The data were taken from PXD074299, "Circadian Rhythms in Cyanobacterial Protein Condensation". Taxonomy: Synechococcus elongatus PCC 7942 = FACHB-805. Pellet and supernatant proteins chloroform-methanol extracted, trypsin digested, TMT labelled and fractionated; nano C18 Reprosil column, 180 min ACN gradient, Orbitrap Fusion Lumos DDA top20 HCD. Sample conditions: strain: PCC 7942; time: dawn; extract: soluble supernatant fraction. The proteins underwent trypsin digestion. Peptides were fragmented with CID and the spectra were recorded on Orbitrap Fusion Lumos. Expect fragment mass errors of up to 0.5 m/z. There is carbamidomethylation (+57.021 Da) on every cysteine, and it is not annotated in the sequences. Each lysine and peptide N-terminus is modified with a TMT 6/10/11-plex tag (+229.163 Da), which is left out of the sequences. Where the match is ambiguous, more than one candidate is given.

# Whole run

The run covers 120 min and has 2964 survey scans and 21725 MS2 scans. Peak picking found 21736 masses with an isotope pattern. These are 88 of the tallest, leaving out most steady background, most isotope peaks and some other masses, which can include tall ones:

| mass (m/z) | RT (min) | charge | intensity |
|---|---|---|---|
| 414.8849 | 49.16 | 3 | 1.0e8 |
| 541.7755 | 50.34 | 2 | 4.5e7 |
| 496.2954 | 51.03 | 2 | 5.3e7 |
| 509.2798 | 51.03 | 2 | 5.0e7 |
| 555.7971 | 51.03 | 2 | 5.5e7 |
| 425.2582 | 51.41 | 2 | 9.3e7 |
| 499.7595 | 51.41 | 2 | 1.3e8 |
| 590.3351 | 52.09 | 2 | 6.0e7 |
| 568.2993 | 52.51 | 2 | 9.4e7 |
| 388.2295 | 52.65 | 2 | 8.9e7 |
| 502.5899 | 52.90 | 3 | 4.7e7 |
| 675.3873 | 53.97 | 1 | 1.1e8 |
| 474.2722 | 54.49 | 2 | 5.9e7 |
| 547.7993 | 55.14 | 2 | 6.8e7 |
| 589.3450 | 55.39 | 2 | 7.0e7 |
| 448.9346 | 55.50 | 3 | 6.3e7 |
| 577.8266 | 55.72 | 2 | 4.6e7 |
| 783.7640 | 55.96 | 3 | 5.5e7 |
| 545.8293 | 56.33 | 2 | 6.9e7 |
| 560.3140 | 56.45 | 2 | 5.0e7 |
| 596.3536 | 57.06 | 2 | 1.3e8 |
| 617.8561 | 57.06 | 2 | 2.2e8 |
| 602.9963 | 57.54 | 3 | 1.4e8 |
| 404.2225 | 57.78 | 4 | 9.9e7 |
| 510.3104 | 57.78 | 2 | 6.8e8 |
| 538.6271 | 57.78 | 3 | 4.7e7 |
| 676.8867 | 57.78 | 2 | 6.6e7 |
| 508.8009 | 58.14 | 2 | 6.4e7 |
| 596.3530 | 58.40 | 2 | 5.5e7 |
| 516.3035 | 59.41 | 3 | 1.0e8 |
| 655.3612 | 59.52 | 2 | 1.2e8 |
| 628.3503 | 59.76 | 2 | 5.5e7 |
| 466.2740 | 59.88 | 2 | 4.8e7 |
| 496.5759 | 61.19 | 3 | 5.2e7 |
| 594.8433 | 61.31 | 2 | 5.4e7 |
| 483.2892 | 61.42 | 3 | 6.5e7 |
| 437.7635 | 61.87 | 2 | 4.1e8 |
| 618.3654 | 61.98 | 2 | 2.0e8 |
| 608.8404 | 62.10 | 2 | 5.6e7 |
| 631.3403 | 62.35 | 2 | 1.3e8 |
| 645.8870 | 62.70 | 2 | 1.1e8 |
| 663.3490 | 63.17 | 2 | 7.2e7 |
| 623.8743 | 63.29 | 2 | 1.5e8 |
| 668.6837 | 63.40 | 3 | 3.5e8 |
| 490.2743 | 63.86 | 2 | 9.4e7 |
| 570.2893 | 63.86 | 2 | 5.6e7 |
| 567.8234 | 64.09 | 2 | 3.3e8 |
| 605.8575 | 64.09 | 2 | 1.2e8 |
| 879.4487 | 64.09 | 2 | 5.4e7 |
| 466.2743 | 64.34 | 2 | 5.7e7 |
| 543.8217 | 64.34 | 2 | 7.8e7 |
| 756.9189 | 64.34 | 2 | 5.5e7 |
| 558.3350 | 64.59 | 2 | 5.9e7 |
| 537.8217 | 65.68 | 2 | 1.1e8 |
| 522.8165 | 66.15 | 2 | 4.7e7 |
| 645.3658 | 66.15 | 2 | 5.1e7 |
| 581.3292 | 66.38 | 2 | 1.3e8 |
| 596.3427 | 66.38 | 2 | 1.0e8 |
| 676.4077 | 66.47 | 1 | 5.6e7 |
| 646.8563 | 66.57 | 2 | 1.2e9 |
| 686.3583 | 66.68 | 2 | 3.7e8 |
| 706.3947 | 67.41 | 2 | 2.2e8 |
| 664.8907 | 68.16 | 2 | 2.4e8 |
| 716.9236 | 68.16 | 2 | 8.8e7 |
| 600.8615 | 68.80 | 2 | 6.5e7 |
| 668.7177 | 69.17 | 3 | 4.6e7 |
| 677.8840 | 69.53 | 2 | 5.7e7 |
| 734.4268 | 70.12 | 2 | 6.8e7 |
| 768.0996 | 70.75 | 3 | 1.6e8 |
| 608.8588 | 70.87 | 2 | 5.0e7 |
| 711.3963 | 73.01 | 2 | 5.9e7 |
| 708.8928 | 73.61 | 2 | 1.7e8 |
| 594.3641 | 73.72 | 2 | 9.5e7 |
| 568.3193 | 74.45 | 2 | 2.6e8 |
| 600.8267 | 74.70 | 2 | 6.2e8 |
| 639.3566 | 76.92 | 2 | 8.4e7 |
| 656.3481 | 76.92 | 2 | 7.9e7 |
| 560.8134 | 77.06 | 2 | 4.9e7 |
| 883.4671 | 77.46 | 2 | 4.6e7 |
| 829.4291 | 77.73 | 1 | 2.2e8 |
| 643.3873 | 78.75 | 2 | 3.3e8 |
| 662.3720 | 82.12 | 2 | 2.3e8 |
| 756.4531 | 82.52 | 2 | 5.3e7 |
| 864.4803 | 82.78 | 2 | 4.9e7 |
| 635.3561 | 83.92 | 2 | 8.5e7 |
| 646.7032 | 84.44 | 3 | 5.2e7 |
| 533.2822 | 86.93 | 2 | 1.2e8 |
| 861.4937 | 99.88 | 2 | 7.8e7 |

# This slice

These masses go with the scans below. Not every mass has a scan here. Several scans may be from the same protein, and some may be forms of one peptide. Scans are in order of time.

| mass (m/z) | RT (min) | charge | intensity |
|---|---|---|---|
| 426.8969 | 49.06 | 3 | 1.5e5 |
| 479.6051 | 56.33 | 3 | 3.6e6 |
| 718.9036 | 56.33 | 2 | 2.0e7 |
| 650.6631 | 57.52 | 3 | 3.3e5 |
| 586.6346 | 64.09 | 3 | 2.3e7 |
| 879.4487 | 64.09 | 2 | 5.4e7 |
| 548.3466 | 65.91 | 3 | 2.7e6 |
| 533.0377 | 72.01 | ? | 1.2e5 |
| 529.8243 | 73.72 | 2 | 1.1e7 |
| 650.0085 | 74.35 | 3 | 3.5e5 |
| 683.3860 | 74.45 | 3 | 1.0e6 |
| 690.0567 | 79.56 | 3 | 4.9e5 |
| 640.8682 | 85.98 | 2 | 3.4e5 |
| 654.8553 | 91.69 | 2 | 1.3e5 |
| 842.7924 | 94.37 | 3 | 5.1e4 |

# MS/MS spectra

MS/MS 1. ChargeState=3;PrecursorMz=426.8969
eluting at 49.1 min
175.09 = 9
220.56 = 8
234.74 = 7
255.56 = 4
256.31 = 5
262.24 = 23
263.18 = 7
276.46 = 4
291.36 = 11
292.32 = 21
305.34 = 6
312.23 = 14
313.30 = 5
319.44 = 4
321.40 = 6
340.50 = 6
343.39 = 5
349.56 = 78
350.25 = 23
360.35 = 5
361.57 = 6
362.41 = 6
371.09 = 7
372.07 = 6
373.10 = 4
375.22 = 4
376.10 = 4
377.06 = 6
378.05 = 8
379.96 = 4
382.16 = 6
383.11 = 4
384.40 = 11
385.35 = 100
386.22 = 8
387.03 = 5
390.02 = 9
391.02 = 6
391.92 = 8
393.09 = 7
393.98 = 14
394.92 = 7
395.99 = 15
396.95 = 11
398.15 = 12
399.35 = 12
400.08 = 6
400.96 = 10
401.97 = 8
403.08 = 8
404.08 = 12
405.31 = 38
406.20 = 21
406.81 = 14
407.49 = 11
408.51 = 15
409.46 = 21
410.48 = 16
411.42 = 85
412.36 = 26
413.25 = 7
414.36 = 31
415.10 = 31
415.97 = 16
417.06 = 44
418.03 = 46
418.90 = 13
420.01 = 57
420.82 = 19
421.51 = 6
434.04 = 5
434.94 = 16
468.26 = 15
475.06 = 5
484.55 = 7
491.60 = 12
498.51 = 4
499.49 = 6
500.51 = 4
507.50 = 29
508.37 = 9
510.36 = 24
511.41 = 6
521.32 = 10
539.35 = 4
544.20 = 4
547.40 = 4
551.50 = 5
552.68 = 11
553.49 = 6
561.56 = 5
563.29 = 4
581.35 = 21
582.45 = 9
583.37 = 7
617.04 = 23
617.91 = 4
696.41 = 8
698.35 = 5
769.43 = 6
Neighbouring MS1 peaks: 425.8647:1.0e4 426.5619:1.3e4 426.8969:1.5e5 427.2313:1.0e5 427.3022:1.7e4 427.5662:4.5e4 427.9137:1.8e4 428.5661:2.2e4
Proposed peptides:
1. THDDAVVHR (99%)
Protein: Histidinol dehydrogenase (hisD, Q5MZ26)
Assigned peaks: 175.09 = y1, 312.23 = y2, 411.42 = y3, 510.36 = y4, 581.35 = y5, 291.36 = y5^2, 696.41 = y6, 468.26 = b2, 292.32 = b3^2, 698.35 = b4, 349.56 = b4^2, 769.43 = b5, 385.35 = b5^2, 434.94 = b6^2, 412.36 = y3+i, 511.41 = y4+i, 582.45 = y5+i

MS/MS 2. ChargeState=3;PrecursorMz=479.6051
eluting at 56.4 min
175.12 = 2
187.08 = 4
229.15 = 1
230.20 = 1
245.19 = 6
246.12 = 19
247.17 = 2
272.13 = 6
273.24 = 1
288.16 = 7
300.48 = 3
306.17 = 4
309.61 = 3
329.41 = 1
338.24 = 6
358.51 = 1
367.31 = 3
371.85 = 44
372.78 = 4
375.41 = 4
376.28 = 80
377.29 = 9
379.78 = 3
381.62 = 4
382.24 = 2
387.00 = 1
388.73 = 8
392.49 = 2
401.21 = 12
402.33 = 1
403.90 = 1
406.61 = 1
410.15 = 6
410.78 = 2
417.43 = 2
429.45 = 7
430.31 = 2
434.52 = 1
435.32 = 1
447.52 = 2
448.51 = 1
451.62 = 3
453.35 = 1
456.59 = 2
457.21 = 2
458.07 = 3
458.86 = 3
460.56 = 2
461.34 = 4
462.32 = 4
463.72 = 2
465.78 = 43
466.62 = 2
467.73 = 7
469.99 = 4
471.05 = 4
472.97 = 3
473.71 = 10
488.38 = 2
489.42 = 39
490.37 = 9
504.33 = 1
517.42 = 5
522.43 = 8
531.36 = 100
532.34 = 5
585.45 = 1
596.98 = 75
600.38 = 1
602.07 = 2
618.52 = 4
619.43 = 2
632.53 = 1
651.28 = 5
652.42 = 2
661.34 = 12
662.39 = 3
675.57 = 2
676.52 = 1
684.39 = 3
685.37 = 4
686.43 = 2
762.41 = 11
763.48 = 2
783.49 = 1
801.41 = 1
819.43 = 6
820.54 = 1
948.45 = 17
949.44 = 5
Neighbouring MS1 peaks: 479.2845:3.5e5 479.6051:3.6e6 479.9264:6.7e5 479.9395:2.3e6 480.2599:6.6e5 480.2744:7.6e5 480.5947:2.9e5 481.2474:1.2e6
Proposed peptides:
1. QDMACLLK (99%)
Assigned peaks: 376.28 = y1, 489.42 = y2, 762.41 = y4, 338.24 = b4^2, 948.45 = b6, 531.36 = b7^2, 465.78 = b6-H2O^2, 473.71 = parent-H2O^3, 377.29 = y1+i, 490.37 = y2+i, 763.48 = y4+i, 949.44 = b6+i

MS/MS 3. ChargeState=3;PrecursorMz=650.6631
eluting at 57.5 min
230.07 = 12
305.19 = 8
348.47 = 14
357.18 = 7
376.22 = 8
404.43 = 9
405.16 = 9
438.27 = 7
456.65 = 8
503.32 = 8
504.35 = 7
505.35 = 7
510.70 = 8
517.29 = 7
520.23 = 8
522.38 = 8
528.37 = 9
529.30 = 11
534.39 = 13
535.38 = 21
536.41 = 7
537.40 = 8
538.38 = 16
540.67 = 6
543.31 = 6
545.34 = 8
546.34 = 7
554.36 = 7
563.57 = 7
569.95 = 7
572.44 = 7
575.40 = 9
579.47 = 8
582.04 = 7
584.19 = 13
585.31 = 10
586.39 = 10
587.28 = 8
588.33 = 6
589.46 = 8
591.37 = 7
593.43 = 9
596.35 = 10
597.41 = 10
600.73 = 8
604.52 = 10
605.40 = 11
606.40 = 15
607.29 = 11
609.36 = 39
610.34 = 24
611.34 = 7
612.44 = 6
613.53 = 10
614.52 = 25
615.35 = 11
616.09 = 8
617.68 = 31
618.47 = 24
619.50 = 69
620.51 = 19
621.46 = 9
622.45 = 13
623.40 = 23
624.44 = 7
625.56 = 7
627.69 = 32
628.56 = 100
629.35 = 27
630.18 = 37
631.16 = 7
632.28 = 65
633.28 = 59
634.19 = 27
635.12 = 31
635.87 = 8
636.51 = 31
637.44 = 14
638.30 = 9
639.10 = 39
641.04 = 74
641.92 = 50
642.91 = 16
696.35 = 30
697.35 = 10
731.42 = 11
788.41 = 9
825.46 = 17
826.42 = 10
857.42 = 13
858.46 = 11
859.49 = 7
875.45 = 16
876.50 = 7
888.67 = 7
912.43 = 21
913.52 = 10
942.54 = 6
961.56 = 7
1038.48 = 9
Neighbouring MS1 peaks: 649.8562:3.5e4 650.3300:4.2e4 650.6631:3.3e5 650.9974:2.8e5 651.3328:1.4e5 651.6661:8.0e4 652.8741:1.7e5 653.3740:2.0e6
Proposed peptides:
1. VAETTGSYSESPSHLR (99%)
Protein: DNA mismatch repair protein MutL (Synpcc7942_1780, Q31MA9)
Assigned peaks: 609.36 = y5, 696.35 = y6, 825.46 = y7, 912.43 = y8, 456.65 = y8^2, 538.38 = y9^2, 529.30 = b3, 731.42 = b5, 788.41 = b6, 875.45 = b7, 1038.48 = b8, 627.69 = b10^2, 888.67 = b15^2, 591.37 = y5-H2O, 857.42 = b7-H2O, 554.36 = b9-H2O^2, 697.35 = y6+i, 826.42 = y7+i, 876.50 = b7+i, 913.52 = y8+i

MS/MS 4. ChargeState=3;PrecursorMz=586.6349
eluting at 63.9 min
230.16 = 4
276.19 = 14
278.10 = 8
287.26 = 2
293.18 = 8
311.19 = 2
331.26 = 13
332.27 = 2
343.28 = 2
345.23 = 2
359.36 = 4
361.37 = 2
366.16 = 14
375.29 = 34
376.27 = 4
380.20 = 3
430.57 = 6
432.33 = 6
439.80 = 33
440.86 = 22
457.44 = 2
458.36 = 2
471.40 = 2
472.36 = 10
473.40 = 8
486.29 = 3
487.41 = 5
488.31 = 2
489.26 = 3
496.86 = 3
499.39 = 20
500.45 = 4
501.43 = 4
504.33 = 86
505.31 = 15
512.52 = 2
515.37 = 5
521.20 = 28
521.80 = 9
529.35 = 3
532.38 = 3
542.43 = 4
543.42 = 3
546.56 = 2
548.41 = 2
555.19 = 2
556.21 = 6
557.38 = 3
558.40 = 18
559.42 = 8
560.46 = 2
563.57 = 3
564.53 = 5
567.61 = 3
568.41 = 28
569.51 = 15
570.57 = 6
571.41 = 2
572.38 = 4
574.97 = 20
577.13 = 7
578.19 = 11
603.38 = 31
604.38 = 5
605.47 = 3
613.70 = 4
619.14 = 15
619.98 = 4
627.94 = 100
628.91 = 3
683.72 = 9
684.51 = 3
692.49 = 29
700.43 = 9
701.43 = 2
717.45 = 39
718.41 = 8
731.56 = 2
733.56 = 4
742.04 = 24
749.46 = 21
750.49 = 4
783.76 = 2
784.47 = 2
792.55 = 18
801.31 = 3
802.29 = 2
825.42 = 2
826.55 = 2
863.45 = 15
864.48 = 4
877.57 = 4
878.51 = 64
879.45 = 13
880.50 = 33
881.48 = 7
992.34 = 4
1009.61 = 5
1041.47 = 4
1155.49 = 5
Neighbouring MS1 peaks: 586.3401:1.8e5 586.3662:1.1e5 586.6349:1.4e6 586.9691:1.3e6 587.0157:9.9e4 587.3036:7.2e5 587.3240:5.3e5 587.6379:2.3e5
Proposed peptides:
1. TPASYEYNVEVTR (99%)
Protein: Fructose-1,6-bisphosphate aldolase (cbbA, Q8VW88)
Assigned peaks: 276.19 = y2, 375.29 = y3, 504.33 = y4, 603.38 = y5, 717.45 = y6, 359.36 = y6^2, 880.50 = y7, 1009.61 = y8, 331.26 = b1, 499.39 = b3, 749.46 = b5, 878.51 = b6, 439.80 = b6^2, 1041.47 = b7, 521.20 = b7^2, 627.94 = b9^2, 692.49 = b10^2, 742.04 = b11^2, 792.55 = b12^2, 486.29 = y4-H2O, 700.43 = y6-NH3, 863.45 = y7-NH3, 568.41 = b4-H2O, 619.14 = b9-H2O^2, 471.40 = a3, 558.40 = a4, 376.27 = y3+i, 500.45 = b3+i, 604.38 = y5+i, 701.43 = y6-NH3+i, 718.41 = y6+i, 750.49 = b5+i, 864.48 = y7-NH3+i, 879.45 = b6+i, 881.48 = y7+i

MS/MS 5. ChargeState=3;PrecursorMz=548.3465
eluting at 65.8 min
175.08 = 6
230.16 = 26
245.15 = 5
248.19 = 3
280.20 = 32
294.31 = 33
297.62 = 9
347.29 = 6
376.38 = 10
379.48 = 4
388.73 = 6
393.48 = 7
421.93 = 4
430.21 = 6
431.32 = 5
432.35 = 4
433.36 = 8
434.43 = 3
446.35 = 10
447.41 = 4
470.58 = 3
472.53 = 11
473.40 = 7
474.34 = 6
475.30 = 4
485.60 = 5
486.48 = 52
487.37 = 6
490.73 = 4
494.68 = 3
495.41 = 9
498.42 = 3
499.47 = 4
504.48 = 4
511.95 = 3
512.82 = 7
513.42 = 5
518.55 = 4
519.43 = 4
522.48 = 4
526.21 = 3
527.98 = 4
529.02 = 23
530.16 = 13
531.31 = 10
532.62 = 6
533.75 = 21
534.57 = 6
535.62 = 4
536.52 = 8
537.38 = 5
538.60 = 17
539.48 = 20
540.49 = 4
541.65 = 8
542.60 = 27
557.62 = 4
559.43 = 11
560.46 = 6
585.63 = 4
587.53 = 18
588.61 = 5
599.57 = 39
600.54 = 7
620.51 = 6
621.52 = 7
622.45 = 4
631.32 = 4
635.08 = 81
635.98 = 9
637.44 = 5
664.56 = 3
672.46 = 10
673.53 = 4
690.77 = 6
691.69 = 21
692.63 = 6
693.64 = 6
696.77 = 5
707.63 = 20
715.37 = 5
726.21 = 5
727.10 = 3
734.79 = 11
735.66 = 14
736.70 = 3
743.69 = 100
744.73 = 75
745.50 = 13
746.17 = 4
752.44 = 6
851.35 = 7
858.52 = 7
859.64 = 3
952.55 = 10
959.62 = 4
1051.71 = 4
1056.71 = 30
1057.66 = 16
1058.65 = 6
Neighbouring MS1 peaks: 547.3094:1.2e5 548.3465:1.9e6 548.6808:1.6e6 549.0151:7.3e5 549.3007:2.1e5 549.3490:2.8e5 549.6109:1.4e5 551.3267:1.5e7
Proposed peptides:
1. KPTGEILAISR (99%)
Protein: Fructose-1,6-bisphosphate aldolase (cbbA, Q8VW88)
Assigned peaks: 175.08 = y1, 446.35 = y4, 559.43 = y5, 280.20 = y5^2, 672.46 = y6, 858.52 = y8, 959.62 = y9, 1056.71 = y10, 529.02 = y10^2, 587.53 = b1, 294.31 = b1^2, 486.48 = b5^2, 599.57 = b7^2, 635.08 = b8^2, 691.69 = b9^2, 542.60 = parent-H2O^3, 560.46 = y5+i, 588.61 = b1+i, 673.53 = y6+i, 859.64 = y8+i, 1057.66 = y10+i

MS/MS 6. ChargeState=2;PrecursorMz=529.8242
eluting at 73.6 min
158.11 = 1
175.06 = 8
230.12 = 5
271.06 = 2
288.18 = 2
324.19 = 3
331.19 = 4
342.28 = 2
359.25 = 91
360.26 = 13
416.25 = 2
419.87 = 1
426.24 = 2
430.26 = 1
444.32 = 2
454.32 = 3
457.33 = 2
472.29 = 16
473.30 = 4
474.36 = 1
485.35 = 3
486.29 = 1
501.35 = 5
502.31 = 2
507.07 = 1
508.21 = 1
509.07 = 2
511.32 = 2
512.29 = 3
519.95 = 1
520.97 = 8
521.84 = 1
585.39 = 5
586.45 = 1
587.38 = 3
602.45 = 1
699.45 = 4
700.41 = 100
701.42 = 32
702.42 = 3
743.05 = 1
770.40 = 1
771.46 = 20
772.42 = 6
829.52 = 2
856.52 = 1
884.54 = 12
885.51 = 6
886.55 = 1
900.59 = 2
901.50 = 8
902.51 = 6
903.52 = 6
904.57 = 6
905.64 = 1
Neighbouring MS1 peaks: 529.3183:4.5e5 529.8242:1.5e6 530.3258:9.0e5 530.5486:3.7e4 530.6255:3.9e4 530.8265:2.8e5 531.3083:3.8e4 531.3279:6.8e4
Proposed peptides:
1. ELLDAIR (99%)
Protein: Histidinol dehydrogenase (hisD, Q5MZ26)
Assigned peaks: 175.06 = y1, 587.38 = y5, 700.41 = y6, 472.29 = b2, 585.39 = b3, 771.46 = b5, 884.54 = b6, 454.32 = b2-H2O, 331.19 = a1, 444.32 = a2, 359.25 = y3 or b1, 520.97 = parent-H2O^2, 473.30 = b2+i, 586.45 = b3+i, 701.42 = y6+i, 772.42 = b5+i, 885.51 = b6+i

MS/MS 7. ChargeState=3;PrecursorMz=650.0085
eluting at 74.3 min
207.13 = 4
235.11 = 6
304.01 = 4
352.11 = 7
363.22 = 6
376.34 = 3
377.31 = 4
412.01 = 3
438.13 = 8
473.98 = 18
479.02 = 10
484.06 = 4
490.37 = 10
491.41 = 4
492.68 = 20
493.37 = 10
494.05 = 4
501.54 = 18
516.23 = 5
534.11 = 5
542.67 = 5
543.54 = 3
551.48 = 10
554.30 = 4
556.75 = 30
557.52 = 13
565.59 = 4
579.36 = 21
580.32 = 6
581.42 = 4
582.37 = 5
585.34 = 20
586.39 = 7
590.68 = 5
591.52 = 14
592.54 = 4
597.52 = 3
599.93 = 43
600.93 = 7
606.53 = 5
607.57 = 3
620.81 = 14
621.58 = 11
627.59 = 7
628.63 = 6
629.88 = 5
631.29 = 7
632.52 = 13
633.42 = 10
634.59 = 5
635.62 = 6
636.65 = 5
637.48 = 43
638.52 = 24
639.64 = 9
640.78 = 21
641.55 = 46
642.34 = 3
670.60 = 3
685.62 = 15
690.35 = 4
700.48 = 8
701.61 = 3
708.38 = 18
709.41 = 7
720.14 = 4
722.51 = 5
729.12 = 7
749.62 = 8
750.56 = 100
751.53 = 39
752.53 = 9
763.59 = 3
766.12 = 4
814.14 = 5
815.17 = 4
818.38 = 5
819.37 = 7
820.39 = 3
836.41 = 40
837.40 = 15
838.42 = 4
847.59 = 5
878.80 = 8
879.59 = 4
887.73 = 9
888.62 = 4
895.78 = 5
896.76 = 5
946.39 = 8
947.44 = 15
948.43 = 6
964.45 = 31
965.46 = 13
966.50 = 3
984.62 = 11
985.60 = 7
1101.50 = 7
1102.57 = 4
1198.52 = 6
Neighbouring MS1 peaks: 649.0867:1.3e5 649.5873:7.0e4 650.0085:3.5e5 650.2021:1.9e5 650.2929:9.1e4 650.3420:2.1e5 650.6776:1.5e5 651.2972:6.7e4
Proposed peptides:
1. FIFLPHQQESSTER (99%)
Protein: Multicomponent Na+:H+ antiporter subunit D (Synpcc7942_1473, Q31N66)
Assigned peaks: 579.36 = y5, 708.38 = y6, 836.41 = y7, 964.45 = y8, 1101.50 = y9, 551.48 = y9^2, 1198.52 = y10, 599.93 = y10^2, 438.13 = y11^3, 377.31 = b1, 490.37 = b2, 637.48 = b3, 750.56 = b4, 847.59 = b5, 984.62 = b6, 556.75 = b7^2, 620.81 = b8^2, 685.62 = b9^2, 887.73 = b13^2, 690.35 = y6-H2O, 947.44 = y8-NH3, 473.98 = y8-H2O^2, 491.41 = b2+i, 580.32 = y5+i, 638.52 = b3+i, 709.41 = y6+i, 751.53 = b4+i, 837.40 = y7+i, 948.43 = y8-NH3+i, 965.46 = y8+i, 985.60 = b6+i, 1102.57 = y9+i

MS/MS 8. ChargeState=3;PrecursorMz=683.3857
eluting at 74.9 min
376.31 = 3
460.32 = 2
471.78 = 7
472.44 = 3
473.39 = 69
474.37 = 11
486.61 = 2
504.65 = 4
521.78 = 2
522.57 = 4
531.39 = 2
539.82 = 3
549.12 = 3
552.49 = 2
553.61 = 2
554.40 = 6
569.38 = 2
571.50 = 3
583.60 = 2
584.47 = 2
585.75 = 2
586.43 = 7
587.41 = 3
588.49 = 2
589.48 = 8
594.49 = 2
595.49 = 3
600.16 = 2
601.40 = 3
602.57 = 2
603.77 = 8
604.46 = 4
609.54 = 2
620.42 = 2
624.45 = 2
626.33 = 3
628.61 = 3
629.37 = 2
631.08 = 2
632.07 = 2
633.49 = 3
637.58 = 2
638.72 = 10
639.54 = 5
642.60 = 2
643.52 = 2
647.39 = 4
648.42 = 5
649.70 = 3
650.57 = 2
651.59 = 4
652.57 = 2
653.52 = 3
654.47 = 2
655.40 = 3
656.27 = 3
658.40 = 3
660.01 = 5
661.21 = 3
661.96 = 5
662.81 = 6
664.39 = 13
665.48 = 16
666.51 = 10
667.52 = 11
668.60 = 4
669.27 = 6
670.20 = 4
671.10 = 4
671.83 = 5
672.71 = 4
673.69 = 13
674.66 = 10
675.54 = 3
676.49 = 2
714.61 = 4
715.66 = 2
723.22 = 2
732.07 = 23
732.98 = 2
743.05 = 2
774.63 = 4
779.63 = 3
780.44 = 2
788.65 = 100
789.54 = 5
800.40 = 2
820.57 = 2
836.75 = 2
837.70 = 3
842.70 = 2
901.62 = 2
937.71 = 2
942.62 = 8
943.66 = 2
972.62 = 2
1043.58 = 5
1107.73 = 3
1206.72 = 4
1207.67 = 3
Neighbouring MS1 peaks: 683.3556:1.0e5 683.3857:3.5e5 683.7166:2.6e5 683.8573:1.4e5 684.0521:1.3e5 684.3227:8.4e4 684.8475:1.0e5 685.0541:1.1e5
Proposed peptides:
1. VSGAELDAAYQQIPK (99%)
Protein: Histidinol dehydrogenase (hisD, Q5MZ26)
Assigned peaks: 376.31 = y1, 586.43 = y3, 714.61 = y4, 901.62 = b7, 972.62 = b8, 1043.58 = b9, 1206.72 = b10, 603.77 = b10^2, 732.07 = b12^2, 655.40 = b5-H2O, 473.39 = y2 or b3, 788.65 = y12^2 or b13^2, 587.41 = y3+i, 715.66 = y4+i, 1207.67 = b10+i

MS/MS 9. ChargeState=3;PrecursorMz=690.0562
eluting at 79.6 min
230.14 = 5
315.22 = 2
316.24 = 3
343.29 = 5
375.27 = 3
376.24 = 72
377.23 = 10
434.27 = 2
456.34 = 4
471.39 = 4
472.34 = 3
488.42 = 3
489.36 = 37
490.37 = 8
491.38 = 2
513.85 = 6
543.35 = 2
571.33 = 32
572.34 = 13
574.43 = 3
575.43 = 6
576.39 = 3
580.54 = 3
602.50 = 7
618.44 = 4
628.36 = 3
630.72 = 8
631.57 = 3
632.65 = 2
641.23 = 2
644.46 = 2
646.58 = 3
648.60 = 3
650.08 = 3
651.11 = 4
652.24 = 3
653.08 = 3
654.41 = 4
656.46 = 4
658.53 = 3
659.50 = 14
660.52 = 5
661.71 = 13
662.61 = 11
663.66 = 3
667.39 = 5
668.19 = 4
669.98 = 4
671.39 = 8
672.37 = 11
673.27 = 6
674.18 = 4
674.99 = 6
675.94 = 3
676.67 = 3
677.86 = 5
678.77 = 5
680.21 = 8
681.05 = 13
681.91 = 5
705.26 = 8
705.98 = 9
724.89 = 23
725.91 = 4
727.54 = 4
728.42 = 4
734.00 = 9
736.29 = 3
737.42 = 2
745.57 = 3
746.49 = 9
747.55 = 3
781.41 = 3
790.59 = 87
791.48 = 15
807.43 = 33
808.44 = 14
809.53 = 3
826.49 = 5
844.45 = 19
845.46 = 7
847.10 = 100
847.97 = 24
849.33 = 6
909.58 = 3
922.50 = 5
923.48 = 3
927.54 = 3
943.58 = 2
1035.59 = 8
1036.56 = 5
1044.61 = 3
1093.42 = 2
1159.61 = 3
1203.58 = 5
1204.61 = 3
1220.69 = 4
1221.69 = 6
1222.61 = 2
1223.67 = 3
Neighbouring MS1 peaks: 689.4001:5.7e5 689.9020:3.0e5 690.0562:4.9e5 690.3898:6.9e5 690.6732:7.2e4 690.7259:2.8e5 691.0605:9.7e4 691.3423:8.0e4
Proposed peptides:
1. SEPTTVSLDYSGLLK (99%)
Protein: ATP-dependent zinc metalloprotease FtsH (ftsH, Q31PJ1)
Assigned peaks: 376.24 = y1, 489.36 = y2, 602.50 = y3, 659.50 = y4, 746.49 = y5, 909.58 = y6, 543.35 = b3, 844.45 = b6, 1044.61 = b8, 1159.61 = b9, 661.71 = b10^2, 734.00 = b12^2, 790.59 = b13^2, 847.10 = b14^2, 471.39 = y2-H2O, 826.49 = b6-H2O, 571.33 = b9-H2O^2, 724.89 = b12-H2O^2, 377.23 = y1+i, 490.37 = y2+i, 660.52 = y4+i, 747.55 = y5+i, 845.46 = b6+i

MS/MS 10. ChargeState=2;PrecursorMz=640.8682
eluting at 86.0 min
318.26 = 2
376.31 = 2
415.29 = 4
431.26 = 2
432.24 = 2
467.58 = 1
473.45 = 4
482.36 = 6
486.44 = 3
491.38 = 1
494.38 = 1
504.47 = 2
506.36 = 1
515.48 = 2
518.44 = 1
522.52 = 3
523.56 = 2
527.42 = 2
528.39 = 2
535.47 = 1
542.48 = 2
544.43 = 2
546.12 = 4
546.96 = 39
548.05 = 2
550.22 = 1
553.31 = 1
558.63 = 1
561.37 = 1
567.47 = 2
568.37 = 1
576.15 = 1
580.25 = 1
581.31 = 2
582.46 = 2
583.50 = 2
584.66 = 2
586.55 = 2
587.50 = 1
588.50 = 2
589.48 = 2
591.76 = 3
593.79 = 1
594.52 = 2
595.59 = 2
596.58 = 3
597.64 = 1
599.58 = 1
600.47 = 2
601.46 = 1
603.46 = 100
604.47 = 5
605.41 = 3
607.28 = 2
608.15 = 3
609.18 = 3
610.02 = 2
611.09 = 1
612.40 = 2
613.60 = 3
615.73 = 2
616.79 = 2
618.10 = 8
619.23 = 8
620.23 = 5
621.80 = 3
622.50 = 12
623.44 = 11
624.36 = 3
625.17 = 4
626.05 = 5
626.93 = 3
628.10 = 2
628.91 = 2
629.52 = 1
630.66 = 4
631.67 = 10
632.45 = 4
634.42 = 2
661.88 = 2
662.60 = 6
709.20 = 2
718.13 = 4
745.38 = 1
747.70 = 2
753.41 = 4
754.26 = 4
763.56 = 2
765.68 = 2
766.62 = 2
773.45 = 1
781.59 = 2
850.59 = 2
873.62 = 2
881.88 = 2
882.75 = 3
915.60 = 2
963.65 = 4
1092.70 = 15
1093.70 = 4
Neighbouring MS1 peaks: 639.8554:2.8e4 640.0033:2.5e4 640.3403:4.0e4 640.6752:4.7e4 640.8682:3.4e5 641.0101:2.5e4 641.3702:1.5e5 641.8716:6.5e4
Proposed peptides:
1. LYGVTSLELG (90%)
Protein: N-acetyltransferase domain-containing protein (Synpcc7942_2115, Q31LC4)
Assigned peaks: 662.60 = b4, 763.56 = b5, 963.65 = b7, 1092.70 = b8, 631.67 = parent-H2O^2, 1093.70 = b8+i

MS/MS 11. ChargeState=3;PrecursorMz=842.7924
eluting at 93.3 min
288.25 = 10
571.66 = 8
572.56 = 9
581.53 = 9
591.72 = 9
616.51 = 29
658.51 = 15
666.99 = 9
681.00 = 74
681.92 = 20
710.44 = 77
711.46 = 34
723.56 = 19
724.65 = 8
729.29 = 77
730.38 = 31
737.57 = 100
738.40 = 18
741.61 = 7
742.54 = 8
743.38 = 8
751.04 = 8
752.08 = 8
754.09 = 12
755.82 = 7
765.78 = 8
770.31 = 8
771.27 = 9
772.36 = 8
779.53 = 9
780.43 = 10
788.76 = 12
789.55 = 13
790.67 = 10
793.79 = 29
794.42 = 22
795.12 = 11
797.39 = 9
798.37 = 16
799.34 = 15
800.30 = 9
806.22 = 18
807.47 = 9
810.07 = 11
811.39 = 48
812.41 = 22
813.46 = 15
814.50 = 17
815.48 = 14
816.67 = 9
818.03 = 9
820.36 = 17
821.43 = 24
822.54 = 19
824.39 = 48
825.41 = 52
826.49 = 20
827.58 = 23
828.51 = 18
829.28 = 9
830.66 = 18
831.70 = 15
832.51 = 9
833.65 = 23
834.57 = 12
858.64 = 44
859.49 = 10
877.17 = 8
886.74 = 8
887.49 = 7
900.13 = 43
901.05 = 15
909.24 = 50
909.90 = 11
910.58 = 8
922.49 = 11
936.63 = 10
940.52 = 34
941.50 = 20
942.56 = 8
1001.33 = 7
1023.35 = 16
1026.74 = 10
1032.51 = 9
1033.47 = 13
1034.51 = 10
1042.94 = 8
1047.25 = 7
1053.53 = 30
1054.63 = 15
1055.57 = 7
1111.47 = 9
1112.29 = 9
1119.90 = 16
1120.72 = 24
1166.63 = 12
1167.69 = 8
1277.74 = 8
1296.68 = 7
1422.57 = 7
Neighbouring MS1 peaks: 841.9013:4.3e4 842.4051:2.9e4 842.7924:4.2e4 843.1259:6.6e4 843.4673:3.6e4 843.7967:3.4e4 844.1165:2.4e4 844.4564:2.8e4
Proposed peptides:
1. WPLYFSHAEILETPPLDLR (99%)
Protein: FAD dependent oxidoreductase domain-containing protein (Synpcc7942_2176, Q31L63)
Assigned peaks: 288.25 = y2, 710.44 = y6, 811.39 = y7, 940.52 = y8, 1053.53 = y9, 1166.63 = y10, 789.55 = b4, 936.63 = b5, 1023.35 = b6, 616.51 = b8^2, 681.00 = b9^2, 737.57 = b10^2, 858.64 = b12^2, 909.24 = b13^2, 922.49 = y8-H2O, 1277.74 = y11-H2O, 1047.25 = y18-H2O^2, 900.13 = b13-H2O^2, 794.42 = y7-NH3 or b11^2, 711.46 = y6+i, 812.41 = y7+i, 941.50 = y8+i, 1054.63 = y9+i, 1167.69 = y10+i

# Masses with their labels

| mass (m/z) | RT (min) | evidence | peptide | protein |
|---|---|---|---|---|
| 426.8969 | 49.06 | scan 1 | THDDAVVHR | hisD |
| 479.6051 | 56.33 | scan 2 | QDMACLLK | - |
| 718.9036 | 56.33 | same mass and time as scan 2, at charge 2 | QDMACLLK | - |
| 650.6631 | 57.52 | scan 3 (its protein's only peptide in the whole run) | VAETTGSYSESPSHLR | DNA mismatch repair protein MutL (Q31MA9) (rests on one peptide) |
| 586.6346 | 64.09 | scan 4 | TPASYEYNVEVTR | cbbA |
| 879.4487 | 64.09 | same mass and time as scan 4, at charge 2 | TPASYEYNVEVTR | cbbA |
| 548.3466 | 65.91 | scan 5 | KPTGEILAISR | cbbA |
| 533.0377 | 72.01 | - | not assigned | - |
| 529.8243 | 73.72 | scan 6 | ELLDAIR | hisD |
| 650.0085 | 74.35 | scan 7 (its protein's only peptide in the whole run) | FIFLPHQQESSTER | Multicomponent Na+:H+ antiporter subunit D (Q31N66) (rests on one peptide) |
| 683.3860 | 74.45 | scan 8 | VSGAELDAAYQQIPK | hisD |
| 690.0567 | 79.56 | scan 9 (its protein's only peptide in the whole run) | SEPTTVSLDYSGLLK | ftsH (rests on one peptide) |
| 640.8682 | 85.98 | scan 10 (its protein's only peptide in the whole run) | LYGVTSLELG | N-acetyltransferase domain-containing protein (Q31LC4) (rests on one peptide) |
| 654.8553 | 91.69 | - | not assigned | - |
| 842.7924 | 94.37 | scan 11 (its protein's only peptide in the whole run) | WPLYFSHAEILETPPLDLR | FAD dependent oxidoreductase domain-containing protein (Q31L63) (rests on one peptide) |

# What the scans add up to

- Scans 1, 6 and 8: 3 peptides of Histidinol dehydrogenase (hisD, Q5MZ26). These scans cover residues 22-30 and 68-89 of its 434 residues.
- Scans 4 and 5: 2 peptides of Fructose-1,6-bisphosphate aldolase (cbbA, Q8VW88). These scans cover residues 114-126 and 206-216 of its 357 residues.